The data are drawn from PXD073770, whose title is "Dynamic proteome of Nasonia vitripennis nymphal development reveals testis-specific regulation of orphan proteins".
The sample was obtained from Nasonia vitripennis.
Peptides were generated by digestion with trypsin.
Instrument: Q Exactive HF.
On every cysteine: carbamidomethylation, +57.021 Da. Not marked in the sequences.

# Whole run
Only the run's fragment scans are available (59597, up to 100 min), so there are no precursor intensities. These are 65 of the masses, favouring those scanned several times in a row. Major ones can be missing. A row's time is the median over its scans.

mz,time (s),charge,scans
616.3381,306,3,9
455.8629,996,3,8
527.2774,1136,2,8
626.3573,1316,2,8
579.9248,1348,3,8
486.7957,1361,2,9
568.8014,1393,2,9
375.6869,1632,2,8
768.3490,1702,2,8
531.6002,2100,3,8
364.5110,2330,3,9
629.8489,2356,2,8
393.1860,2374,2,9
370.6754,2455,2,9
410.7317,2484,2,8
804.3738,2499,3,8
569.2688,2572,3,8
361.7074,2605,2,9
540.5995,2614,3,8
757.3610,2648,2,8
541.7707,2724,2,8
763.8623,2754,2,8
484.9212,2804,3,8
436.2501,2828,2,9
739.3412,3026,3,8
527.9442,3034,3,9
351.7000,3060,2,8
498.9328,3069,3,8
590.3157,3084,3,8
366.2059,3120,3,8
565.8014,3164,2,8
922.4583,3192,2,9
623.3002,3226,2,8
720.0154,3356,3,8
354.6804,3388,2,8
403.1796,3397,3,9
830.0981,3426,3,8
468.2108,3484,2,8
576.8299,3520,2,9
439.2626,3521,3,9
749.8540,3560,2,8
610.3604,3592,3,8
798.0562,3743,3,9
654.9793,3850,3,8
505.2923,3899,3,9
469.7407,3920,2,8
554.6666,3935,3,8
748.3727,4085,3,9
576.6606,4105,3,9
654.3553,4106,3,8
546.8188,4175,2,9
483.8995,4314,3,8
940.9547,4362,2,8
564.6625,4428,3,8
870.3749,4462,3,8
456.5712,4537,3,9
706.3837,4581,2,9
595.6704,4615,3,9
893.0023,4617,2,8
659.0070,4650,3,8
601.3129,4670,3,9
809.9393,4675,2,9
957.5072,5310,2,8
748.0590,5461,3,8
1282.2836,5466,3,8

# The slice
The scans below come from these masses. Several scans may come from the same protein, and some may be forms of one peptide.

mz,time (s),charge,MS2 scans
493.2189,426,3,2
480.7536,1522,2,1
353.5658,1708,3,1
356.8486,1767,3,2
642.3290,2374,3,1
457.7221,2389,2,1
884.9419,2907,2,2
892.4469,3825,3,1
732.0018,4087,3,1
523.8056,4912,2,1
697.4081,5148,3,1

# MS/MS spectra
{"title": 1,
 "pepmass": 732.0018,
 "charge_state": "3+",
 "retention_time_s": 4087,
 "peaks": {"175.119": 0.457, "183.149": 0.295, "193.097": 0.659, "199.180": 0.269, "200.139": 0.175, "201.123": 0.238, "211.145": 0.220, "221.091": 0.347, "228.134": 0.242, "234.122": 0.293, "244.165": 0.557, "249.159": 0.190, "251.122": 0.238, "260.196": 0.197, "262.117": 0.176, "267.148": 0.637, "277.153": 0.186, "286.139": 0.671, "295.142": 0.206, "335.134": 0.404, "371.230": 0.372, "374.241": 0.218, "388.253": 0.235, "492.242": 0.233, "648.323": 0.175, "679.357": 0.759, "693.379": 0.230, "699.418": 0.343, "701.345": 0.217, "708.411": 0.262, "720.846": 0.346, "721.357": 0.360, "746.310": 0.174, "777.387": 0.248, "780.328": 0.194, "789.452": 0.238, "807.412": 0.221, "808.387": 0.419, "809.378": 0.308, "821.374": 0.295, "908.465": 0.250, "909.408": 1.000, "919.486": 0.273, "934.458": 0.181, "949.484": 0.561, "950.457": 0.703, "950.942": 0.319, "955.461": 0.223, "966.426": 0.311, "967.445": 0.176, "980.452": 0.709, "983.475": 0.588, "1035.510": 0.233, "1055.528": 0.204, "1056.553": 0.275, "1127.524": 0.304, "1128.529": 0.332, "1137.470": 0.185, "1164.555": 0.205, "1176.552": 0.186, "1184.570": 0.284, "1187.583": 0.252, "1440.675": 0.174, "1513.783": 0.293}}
Fragment annotation:
| m/z | ion |
|---|---|
| 175.12 | y1 |
| 808.39 | y6 |
| 955.46 | y7 |
| 1184.57 | y9 |
| 1440.68 | y12 |
| 720.85 | y12++ |
| 777.39 | y13++ |
| 295.14 | b2 |
| 267.15 | a2 |
Match: FFGCELGAQTQFDFKNER
Posterior probability: 90%
Protein: Eukaryotic translation initiation factor 5 (A0A7M7QHD9)

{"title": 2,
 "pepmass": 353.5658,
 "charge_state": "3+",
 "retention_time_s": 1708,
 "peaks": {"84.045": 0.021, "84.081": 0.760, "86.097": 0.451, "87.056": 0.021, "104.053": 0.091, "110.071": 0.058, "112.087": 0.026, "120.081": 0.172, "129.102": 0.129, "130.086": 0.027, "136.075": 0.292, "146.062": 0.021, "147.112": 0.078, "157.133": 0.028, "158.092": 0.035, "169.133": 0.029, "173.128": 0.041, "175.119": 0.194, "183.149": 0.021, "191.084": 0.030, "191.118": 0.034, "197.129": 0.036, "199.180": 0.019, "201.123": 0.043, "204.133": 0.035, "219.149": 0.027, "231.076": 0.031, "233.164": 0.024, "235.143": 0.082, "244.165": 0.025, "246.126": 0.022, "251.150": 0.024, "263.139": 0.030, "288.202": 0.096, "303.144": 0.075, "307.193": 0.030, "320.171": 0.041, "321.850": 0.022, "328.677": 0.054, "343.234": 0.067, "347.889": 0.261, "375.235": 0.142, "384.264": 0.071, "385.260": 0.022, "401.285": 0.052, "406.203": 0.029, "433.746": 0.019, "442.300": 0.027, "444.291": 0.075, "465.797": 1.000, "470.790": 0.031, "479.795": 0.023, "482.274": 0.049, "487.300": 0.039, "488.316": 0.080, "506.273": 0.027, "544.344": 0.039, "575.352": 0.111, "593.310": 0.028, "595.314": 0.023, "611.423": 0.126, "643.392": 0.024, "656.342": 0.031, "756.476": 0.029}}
Fragment annotation:
| m/z | ion |
|---|---|
| 175.12 | y1 |
| 288.20 | y2 |
| 401.29 | y3 |
| 611.42 | y5 |
| 384.26 | y6++ |
| 465.80 | y7++ |
| 158.09 | y1-NH3 |
| 347.89 | parent-NH3+++ |
| 320.17 | internal YR |
| 84.08 | K-NH3 immonium |
| 86.10 | L/I immonium |
| 112.09 | R-NH3 immonium |
| 136.08 | Y immonium |
Match: KYRPLLLR
Posterior probability: 99%
Protein: Eukaryotic translation initiation factor 5 (A0A7M7QHD9)

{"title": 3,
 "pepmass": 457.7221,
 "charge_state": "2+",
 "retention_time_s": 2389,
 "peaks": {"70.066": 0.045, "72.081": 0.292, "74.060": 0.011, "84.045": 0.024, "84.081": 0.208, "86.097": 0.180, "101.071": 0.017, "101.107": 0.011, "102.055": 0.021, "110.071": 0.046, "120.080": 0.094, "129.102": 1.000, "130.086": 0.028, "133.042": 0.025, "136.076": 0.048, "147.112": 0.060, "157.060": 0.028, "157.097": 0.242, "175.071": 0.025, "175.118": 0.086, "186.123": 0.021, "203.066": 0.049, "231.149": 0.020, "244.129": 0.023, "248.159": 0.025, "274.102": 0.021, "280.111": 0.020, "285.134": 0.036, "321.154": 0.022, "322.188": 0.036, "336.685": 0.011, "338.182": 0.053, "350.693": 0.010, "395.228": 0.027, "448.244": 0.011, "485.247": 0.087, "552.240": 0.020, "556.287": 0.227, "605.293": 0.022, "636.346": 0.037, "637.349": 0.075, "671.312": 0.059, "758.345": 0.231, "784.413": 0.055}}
Fragment annotation:
| m/z | ion |
|---|---|
| 175.12 | y1 |
| 338.18 | y2 |
| 485.25 | y3 |
| 556.29 | y4 |
| 671.31 | y5 |
| 758.35 | y6 |
| 157.10 | b2 |
| 244.13 | b3 |
| 321.15 | y2-NH3 |
| 129.10 | a2 |
| 175.07 | internal SD-CO |
| 203.07 | internal SD |
| 274.10 | internal SDA |
| 72.08 | V immonium |
| 120.08 | F immonium |
| 136.08 | Y immonium |
Match: GVSDAFYR
Posterior probability: 99%
Protein: Eukaryotic translation initiation factor 5 (A0A7M7QHD9)

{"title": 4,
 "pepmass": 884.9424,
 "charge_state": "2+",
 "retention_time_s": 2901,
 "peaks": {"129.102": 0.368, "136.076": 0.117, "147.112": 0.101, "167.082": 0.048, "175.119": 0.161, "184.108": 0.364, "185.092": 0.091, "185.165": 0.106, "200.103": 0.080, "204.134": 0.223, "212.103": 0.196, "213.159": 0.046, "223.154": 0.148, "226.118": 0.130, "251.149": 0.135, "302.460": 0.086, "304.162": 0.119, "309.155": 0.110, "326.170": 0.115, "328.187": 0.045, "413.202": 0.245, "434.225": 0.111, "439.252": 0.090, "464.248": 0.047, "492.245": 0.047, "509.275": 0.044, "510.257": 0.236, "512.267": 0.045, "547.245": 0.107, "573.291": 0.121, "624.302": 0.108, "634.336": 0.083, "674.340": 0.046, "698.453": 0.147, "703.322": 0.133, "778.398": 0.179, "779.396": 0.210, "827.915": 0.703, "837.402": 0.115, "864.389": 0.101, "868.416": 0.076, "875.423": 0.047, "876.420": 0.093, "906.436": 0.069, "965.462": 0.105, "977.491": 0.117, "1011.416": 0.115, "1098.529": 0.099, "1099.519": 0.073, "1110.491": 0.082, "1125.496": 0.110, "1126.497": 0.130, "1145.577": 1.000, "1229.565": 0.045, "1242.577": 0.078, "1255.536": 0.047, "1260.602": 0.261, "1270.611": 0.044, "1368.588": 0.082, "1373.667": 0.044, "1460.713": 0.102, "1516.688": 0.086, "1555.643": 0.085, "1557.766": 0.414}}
Fragment annotation:
| m/z | ion |
|---|---|
| 147.11 | y1 |
| 204.13 | y2 |
| 434.23 | y4 |
| 634.34 | y6 |
| 778.40 | y8 |
| 906.44 | y9 |
| 977.49 | y10 |
| 1145.58 | y12 |
| 573.29 | y12++ |
| 1260.60 | y13 |
| 1373.67 | y14 |
| 1460.71 | y15 |
| 1557.77 | y16 |
| 779.40 | y16++ |
| 827.92 | y17++ |
| 212.10 | b2 |
| 309.16 | b3 |
| 509.28 | b5 |
| 624.30 | b6 |
| 129.10 | y1-H2O |
| 1242.58 | y13-H2O |
| 492.25 | b5-NH3 |
| 184.11 | a2 |
| 876.42 | parent-NH3++ |
| 167.08 | internal PS-H2O |
| 185.09 | internal PS |
| 200.10 | internal AQ |
| 326.17 | internal LDP |
| 413.20 | internal PSLD |
| 510.26 | internal PPSLD |
Match: NPPSLDPAAQGSSLTEGK
Posterior probability: 99%
Protein: Eukaryotic translation initiation factor 5 (A0A7M7QHD9)

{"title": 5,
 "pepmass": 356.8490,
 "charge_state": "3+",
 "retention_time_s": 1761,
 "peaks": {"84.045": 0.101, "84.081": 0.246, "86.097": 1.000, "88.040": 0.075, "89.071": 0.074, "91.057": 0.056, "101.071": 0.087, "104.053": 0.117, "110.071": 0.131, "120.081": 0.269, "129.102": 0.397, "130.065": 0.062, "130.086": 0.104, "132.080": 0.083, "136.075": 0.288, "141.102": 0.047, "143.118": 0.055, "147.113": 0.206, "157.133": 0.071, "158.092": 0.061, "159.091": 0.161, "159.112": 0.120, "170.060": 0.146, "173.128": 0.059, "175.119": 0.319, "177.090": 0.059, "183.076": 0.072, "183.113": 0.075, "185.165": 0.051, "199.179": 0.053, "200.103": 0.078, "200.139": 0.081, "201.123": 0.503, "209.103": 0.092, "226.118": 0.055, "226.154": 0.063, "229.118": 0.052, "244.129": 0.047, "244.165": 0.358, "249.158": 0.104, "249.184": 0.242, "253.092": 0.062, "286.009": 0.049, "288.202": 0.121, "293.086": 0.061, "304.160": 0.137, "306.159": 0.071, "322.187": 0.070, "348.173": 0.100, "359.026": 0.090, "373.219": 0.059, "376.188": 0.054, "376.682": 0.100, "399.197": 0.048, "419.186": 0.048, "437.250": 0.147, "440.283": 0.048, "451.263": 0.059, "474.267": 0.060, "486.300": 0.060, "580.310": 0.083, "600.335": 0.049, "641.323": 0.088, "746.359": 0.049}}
Fragment annotation:
| m/z | ion |
|---|---|
| 147.11 | y1 |
| 399.20 | y3 |
| 200.10 | y3++ |
| 641.32 | y5 |
| 229.12 | b2 |
| 129.10 | y1-H2O |
| 130.09 | y1-NH3 |
| 244.13 | y2-H2O |
| 376.19 | y6-H2O++ |
| 376.68 | y6-NH3++ |
| 88.04 | a1 |
| 201.12 | a2 |
| 84.05 | E-H2O immonium |
| 84.08 | K-NH3 immonium |
| 86.10 | L/I immonium |
| 101.07 | Q immonium |
| 110.07 | H immonium |
Match: DLAQEIHDK
Posterior probability: 98%
Protein: Eukaryotic translation initiation factor 5 (A0A7M7QHD9)

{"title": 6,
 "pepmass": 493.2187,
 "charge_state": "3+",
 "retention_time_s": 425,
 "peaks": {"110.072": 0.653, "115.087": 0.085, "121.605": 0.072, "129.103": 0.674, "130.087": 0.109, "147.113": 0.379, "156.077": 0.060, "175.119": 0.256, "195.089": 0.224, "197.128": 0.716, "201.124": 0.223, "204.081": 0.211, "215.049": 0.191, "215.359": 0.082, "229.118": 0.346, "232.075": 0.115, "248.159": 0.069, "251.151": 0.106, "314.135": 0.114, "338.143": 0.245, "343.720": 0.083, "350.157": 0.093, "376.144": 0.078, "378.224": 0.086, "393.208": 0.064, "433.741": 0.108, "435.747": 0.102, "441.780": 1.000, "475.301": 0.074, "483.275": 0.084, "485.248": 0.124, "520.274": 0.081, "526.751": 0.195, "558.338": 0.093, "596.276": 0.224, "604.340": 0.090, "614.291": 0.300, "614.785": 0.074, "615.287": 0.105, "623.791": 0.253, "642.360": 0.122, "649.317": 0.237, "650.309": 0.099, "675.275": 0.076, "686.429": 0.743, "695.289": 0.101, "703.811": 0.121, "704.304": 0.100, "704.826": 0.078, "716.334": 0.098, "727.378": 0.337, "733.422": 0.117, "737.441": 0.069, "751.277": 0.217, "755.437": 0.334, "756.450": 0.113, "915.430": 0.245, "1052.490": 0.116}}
Fragment annotation:
| m/z | ion |
|---|---|
| 147.11 | y1 |
| 485.25 | y4 |
| 614.29 | y5 |
| 727.38 | y6 |
| 915.43 | y8 |
| 1052.49 | y9 |
| 526.75 | y9++ |
| 623.79 | y11++ |
| 703.81 | y12++ |
| 232.08 | b2 |
| 751.28 | b7 |
| 376.14 | b7++ |
| 129.10 | y1-H2O |
| 130.09 | y1-NH3 |
| 596.28 | y5-H2O |
| 614.79 | y11-H2O++ |
| 615.29 | y11-NH3++ |
| 695.29 | y12-NH3++ |
| 204.08 | a2 |
| 110.07 | H immonium |
Match: ACGHHGMLESNHK
Posterior probability: 99%
Protein: Eukaryotic translation initiation factor 5 (A0A7M7QHD9)

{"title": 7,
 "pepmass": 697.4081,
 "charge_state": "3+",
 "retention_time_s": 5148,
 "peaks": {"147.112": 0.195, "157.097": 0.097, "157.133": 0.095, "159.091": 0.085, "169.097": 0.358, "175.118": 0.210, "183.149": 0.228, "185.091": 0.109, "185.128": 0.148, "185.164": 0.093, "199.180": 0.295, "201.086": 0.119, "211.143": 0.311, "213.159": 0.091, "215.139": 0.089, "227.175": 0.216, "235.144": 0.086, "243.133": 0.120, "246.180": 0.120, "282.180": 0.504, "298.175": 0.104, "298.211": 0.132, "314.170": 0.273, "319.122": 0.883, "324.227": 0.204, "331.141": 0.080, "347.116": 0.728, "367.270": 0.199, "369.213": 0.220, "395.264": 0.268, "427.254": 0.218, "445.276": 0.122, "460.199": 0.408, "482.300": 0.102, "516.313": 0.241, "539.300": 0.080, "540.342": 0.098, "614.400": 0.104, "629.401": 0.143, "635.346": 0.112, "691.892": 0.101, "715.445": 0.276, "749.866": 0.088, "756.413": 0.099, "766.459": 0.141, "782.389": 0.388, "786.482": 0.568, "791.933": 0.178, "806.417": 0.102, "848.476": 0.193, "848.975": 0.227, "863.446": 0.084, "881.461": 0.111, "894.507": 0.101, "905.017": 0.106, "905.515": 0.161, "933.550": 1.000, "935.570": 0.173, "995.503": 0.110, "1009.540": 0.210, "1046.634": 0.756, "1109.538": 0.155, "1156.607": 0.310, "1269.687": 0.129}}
Fragment annotation:
| m/z | ion |
|---|---|
| 147.11 | y1 |
| 246.18 | y2 |
| 445.28 | y4 |
| 516.31 | y5 |
| 629.40 | y6 |
| 766.46 | y7 |
| 894.51 | y8 |
| 1009.54 | y9 |
| 1156.61 | y10 |
| 1269.69 | y11 |
| 635.35 | y11++ |
| 691.89 | y12++ |
| 756.41 | y13++ |
| 791.93 | y14++ |
| 848.48 | y15++ |
| 905.02 | y16++ |
| 169.10 | b2 |
| 282.18 | b3 |
| 395.26 | b4 |
| 367.27 | a4 |
| 298.21 | internal ILA |
| 314.17 | internal LAE |
| 324.23 | internal PLI |
| 427.25 | internal ILAE |
| 848.98 | y15++ isotope |
| 905.52 | y16++ isotope |
Match: APLILAELLFDQHIAAQVK
Posterior probability: 99%
Protein: Eukaryotic translation initiation factor 5 (A0A7M7QHD9)
Probably mixed in: SPLAIIEFLNNVGGEHGIGR/3 at m/z 698.38, with y1 175.12, b2 185.09, b3 298.18, b4 369.21, y5 539.30, y8 782.39, y9 881.46, y10 995.50, y11 1109.54

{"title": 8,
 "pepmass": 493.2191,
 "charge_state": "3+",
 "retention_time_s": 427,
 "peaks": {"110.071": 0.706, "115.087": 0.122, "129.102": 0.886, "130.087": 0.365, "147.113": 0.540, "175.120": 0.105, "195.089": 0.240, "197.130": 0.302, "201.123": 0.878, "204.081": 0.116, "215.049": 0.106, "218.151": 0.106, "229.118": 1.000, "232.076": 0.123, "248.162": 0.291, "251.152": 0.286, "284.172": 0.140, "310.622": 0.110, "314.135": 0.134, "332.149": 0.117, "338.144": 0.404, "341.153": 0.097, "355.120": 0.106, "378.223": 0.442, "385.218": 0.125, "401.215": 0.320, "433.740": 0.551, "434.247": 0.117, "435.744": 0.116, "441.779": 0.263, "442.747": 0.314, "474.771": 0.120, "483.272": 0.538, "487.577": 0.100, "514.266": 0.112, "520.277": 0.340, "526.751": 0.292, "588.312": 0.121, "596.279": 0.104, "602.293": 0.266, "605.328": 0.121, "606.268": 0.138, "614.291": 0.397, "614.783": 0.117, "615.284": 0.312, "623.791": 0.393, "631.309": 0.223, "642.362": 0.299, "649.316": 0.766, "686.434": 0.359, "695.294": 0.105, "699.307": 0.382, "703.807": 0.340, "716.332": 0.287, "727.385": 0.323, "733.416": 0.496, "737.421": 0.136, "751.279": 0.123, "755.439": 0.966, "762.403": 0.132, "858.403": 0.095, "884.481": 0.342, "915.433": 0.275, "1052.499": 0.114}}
The same precursor as scan 6 and at about the same time. Recurring here: scan 6's y1, y5, y6, y8, y9, y9++, y11++ and y12++.
Fragment annotation:
| m/z | ion |
|---|---|
| 147.11 | y1 |
| 284.17 | y2 |
| 614.29 | y5 |
| 727.39 | y6 |
| 858.40 | y7 |
| 915.43 | y8 |
| 1052.50 | y9 |
| 526.75 | y9++ |
| 623.79 | y11++ |
| 703.81 | y12++ |
| 232.08 | b2 |
| 310.62 | b6++ |
| 751.28 | b7 |
| 129.10 | y1-H2O |
| 130.09 | y1-NH3 |
| 596.28 | y5-H2O |
| 614.78 | y11-H2O++ |
| 615.28 | y11-NH3++ |
| 695.29 | y12-NH3++ |
| 204.08 | a2 |
| 332.15 | internal GHH |
| 355.12 | internal CGH |
| 110.07 | H immonium |
Match: ACGHHGMLESNHK
Posterior probability: 99%
Protein: Eukaryotic translation initiation factor 5 (A0A7M7QHD9)

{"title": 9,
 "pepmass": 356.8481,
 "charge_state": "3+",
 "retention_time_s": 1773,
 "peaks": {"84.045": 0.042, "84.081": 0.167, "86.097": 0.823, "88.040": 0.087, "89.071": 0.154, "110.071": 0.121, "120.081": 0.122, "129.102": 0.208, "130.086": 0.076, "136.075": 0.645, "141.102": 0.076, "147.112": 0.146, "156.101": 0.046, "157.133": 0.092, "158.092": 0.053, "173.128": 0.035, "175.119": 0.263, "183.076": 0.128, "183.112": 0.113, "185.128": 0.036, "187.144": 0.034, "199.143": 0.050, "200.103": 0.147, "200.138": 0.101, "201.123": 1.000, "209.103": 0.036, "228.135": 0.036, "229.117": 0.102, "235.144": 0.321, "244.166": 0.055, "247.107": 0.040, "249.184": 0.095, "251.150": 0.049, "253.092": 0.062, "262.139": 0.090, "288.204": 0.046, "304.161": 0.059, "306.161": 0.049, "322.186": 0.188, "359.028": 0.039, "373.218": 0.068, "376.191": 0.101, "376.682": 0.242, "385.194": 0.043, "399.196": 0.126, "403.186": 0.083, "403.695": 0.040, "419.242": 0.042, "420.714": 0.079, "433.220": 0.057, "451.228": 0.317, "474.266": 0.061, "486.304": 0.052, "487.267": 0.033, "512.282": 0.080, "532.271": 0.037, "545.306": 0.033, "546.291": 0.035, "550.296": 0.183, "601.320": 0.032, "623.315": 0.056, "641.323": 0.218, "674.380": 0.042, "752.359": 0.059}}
The same precursor as scan 5 and at about the same time. The peaks in common include scan 5's b2, y1, y3, y3++ and y5.
Fragment annotation:
| m/z | ion |
|---|---|
| 147.11 | y1 |
| 262.14 | y2 |
| 399.20 | y3 |
| 200.10 | y3++ |
| 512.28 | y4 |
| 641.32 | y5 |
| 385.19 | y6++ |
| 420.71 | y7++ |
| 229.12 | b2 |
| 129.10 | y1-H2O |
| 130.09 | y1-NH3 |
| 623.32 | y5-H2O |
| 752.36 | y6-NH3 |
| 376.19 | y6-H2O++ |
| 376.68 | y6-NH3++ |
| 88.04 | a1 |
| 201.12 | a2 |
| 157.13 | internal LA-CO |
| 185.13 | internal LA |
| 251.15 | internal IH |
| 253.09 | internal HD |
| 84.05 | E-H2O immonium |
| 84.08 | K-NH3 immonium |
| 86.10 | L/I immonium |
| 110.07 | H immonium |
Match: DLAQEIHDK
Posterior probability: 99%
Protein: Eukaryotic translation initiation factor 5 (A0A7M7QHD9)

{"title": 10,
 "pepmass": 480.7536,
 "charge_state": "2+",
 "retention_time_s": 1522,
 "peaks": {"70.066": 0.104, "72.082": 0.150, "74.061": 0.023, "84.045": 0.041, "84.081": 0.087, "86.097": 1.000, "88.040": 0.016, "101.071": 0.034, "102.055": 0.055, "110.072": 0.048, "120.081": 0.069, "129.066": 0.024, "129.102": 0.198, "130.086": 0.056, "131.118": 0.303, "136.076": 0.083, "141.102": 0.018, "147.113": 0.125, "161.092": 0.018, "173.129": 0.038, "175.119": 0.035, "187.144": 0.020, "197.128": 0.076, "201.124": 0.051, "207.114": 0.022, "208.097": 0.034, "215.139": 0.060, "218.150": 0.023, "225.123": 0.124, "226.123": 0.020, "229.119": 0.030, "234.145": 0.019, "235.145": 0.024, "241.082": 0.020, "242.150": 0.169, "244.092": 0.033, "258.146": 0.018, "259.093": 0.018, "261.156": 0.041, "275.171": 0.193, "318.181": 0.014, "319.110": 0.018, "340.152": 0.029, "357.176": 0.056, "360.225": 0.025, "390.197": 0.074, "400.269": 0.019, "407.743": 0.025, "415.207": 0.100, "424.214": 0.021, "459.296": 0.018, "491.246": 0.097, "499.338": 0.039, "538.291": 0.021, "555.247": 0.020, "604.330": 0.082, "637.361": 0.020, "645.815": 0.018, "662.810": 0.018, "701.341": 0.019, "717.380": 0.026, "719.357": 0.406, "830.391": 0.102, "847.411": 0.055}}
Fragment annotation:
| m/z | ion |
|---|---|
| 147.11 | y1 |
| 218.15 | y2 |
| 275.17 | y3 |
| 390.20 | y4 |
| 491.25 | y5 |
| 604.33 | y6 |
| 719.36 | y7 |
| 847.41 | y8 |
| 424.21 | y8++ |
| 242.15 | b2 |
| 357.18 | b3 |
| 129.10 | y1-H2O |
| 130.09 | y1-NH3 |
| 201.12 | y2-NH3 |
| 258.15 | y3-NH3 |
| 701.34 | y7-H2O |
| 830.39 | y8-NH3 |
| 415.21 | y8-H2O++ |
| 225.12 | b2-NH3 |
| 340.15 | b3-NH3 |
| 129.07 | internal GA |
| 187.14 | internal LT-CO |
| 197.13 | internal LT-H2O |
| 215.14 | internal LT |
| 229.12 | internal DL |
| 244.09 | internal QD |
| 74.06 | T immonium |
| 84.05 | Q-NH3 immonium |
| 84.08 | K-NH3 immonium |
| 86.10 | L/I immonium |
| 88.04 | D immonium |
| 101.07 | Q immonium |
Match: LQDLTDGAK
Posterior probability: 99%
Protein: Eukaryotic translation initiation factor 5 (A0A7M7QHD9)

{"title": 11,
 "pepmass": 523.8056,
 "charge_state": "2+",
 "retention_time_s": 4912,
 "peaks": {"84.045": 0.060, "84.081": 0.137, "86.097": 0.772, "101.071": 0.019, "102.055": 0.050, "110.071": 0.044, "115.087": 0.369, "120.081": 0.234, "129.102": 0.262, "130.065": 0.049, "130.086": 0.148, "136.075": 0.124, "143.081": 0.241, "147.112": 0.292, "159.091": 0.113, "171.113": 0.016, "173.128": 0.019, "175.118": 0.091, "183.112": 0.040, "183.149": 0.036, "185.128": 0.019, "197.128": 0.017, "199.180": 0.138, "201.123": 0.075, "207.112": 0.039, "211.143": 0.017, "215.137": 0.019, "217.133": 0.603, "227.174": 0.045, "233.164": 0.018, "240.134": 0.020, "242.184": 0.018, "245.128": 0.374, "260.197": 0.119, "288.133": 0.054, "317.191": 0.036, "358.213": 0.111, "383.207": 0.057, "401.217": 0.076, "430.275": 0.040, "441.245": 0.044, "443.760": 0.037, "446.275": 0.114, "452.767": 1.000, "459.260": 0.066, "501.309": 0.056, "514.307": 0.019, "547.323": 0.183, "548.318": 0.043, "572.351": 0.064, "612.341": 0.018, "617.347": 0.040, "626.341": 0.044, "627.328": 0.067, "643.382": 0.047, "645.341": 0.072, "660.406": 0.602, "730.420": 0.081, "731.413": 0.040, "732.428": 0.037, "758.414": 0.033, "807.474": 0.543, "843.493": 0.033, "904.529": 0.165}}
Fragment annotation:
| m/z | ion |
|---|---|
| 147.11 | y1 |
| 260.20 | y2 |
| 446.28 | y3 |
| 547.32 | y4 |
| 660.41 | y5 |
| 807.47 | y6 |
| 904.53 | y7 |
| 452.77 | y7++ |
| 143.08 | b2 |
| 240.13 | b3 |
| 129.10 | y1-H2O |
| 130.09 | y1-NH3 |
| 242.18 | y2-H2O |
| 643.38 | y5-NH3 |
| 443.76 | y7-H2O++ |
| 115.09 | a2 |
| 197.13 | internal LT-H2O |
| 215.14 | internal LT |
| 217.13 | internal PF-CO |
| 245.13 | internal PF |
| 288.13 | internal TW |
| 358.21 | internal PFL |
| 383.21 | internal LTW-H2O |
| 401.22 | internal LTW |
| 459.26 | internal PFLT |
| 645.34 | internal PFLTW |
| 84.08 | K-NH3 immonium |
| 86.10 | L/I immonium |
| 120.08 | F immonium |
| 159.09 | W immonium |
Match: AAPFLTWLK
Posterior probability: 99%
Protein: Eukaryotic translation initiation factor 5 (A0A7M7QHD9)
Probably mixed in: LIEAQAVLSAAALAAR/3 at m/z 523.31, with y1 175.12, b2 227.17, y3 317.19, y4 430.28, y6 572.35, y8 730.42

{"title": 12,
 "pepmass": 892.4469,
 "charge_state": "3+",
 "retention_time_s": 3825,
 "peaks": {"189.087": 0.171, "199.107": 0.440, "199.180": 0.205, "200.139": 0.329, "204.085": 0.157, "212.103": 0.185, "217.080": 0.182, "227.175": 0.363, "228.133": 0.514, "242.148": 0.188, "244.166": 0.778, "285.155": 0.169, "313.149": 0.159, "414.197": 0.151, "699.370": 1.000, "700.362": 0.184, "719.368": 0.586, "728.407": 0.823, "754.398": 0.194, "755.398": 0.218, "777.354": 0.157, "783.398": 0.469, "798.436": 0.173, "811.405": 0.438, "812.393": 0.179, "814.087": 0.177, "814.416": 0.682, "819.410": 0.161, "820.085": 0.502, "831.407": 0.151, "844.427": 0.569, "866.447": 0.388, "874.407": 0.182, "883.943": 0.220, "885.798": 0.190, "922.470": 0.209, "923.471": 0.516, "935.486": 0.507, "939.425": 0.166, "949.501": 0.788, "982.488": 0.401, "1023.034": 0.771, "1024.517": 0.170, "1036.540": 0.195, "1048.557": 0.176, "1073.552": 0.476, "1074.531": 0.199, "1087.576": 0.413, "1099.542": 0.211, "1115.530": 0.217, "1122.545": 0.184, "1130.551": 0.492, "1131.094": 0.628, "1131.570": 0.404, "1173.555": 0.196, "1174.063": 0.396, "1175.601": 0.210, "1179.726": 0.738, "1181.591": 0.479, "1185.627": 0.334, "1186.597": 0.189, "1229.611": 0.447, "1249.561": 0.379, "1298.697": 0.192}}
Fragment annotation:
| m/z | ion |
|---|---|
| 244.17 | y2 |
| 699.37 | y7 |
| 798.44 | y8 |
| 935.49 | y9 |
| 1185.63 | y11 |
| 1298.70 | y12 |
| 949.50 | y17++ |
| 1023.03 | y18++ |
| 1073.55 | y19++ |
| 1229.61 | y22++ |
| 820.09 | y22+++ |
| 217.08 | b2 |
| 777.35 | b7 |
| 228.13 | y5-H2O++ |
| 883.94 | y16-H2O++ |
| 189.09 | a2 |
| 313.15 | internal PTN |
| 414.20 | internal PTNT |
Match: TDPTNTFLYDAHLHLHVPEGATPK picked at isotope +1
Posterior probability: 75%
Lower-ranked matches: TDPTN(+0.98)TFLYDAHLHLHVPEGATPK (prob. 10%)
Protein: Lon protease homolog, mitochondrial (A0A7M7HJG2)

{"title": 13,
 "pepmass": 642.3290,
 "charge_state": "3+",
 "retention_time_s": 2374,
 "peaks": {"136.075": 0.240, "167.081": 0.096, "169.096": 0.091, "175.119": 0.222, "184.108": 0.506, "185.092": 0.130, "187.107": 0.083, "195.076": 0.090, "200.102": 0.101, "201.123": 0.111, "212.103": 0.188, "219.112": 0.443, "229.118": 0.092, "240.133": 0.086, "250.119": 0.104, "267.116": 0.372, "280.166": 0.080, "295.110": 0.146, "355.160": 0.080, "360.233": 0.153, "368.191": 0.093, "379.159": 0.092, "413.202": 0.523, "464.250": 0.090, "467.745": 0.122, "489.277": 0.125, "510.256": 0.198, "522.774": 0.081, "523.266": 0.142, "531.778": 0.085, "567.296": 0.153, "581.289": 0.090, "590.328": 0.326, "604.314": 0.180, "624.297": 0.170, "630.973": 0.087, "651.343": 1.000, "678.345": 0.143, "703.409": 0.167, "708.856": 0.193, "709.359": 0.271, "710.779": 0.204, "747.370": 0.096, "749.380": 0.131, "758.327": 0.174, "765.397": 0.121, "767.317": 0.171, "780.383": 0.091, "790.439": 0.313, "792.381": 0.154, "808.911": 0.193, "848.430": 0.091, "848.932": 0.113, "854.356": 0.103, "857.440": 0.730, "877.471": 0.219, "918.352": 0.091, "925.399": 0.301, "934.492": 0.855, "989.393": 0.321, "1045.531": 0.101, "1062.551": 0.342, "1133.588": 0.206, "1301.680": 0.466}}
Compared with scan 4, the neutral mass is about 156.09 Da heavier. Shared peaks include that scan's b2 and b6. Shifted by that mass: scan 4's y2 to 360.23 (y3 here), y4 to 590.33 (y5 here), y6 to 790.44 (y7 here), y8 to 934.49 (y9 here), y9 to 1062.55 (y10 here).
Fragment annotation:
| m/z | ion |
|---|---|
| 175.12 | y1 |
| 360.23 | y3 |
| 489.28 | y4 |
| 590.33 | y5 |
| 703.41 | y6 |
| 790.44 | y7 |
| 877.47 | y8 |
| 934.49 | y9 |
| 467.75 | y9++ |
| 1062.55 | y10 |
| 531.78 | y10++ |
| 1133.59 | y11 |
| 567.30 | y11++ |
| 1301.68 | y13 |
| 651.34 | y13++ |
| 708.86 | y14++ |
| 765.40 | y15++ |
| 808.91 | y16++ |
| 857.44 | y17++ |
| 604.31 | y18+++ |
| 212.10 | b2 |
| 624.30 | b6 |
| 792.38 | b8 |
| 1045.53 | y10-NH3 |
| 522.77 | y10-H2O++ |
| 523.27 | y10-NH3++ |
| 848.43 | y17-H2O++ |
| 848.93 | y17-NH3++ |
| 195.08 | b2-NH3 |
| 379.16 | b4-NH3 |
| 184.11 | a2 |
| 167.08 | internal PS-H2O |
| 169.10 | internal PA |
| 185.09 | internal PS |
| 200.10 | internal AQ |
| 201.12 | internal SL |
| 229.12 | internal LD |
| 240.13 | internal PAA |
| 355.16 | internal DPAA |
| 368.19 | internal PAAQ |
| 413.20 | internal PSLD |
| 510.26 | internal PPSLD |
| 581.29 | internal PSLDPA |
| 709.36 | y14++ isotope |
Match: NPPSLDPAAQGSSLTEGKR
Posterior probability: 99%
Protein: Eukaryotic translation initiation factor 5 (A0A7M7QHD9)

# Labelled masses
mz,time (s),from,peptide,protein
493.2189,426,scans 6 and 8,ACGHHGMLESNHK,Eukaryotic translation initiation factor 5 (A0A7M7QHD9)
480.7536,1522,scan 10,LQDLTDGAK,Eukaryotic translation initiation factor 5 (A0A7M7QHD9)
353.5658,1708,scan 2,KYRPLLLR,Eukaryotic translation initiation factor 5 (A0A7M7QHD9)
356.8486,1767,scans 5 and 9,DLAQEIHDK,Eukaryotic translation initiation factor 5 (A0A7M7QHD9)
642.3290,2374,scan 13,NPPSLDPAAQGSSLTEGKR,Eukaryotic translation initiation factor 5 (A0A7M7QHD9)
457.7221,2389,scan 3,GVSDAFYR,Eukaryotic translation initiation factor 5 (A0A7M7QHD9)
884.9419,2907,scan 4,NPPSLDPAAQGSSLTEGK,Eukaryotic translation initiation factor 5 (A0A7M7QHD9)
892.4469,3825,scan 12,TDPTNTFLYDAHLHLHVPEGATPK picked at isotope +1 (uncertain),"Lon protease homolog, mitochondrial (A0A7M7HJG2)"
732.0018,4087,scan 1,FFGCELGAQTQFDFKNER,Eukaryotic translation initiation factor 5 (A0A7M7QHD9)
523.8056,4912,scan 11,AAPFLTWLK,Eukaryotic translation initiation factor 5 (A0A7M7QHD9)
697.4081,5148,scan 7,APLILAELLFDQHIAAQVK,Eukaryotic translation initiation factor 5 (A0A7M7QHD9)

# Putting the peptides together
- Scans 1, 2, 3, 4, 5, 6, 7, 8, 9, 10, 11 and 13: 10 peptides of Eukaryotic translation initiation factor 5 (A0A7M7QHD9). These scans cover residues 9-16, 57-74, 125-137, 145-163, 225-233, 284-310 and 374-391 of its 450 residues.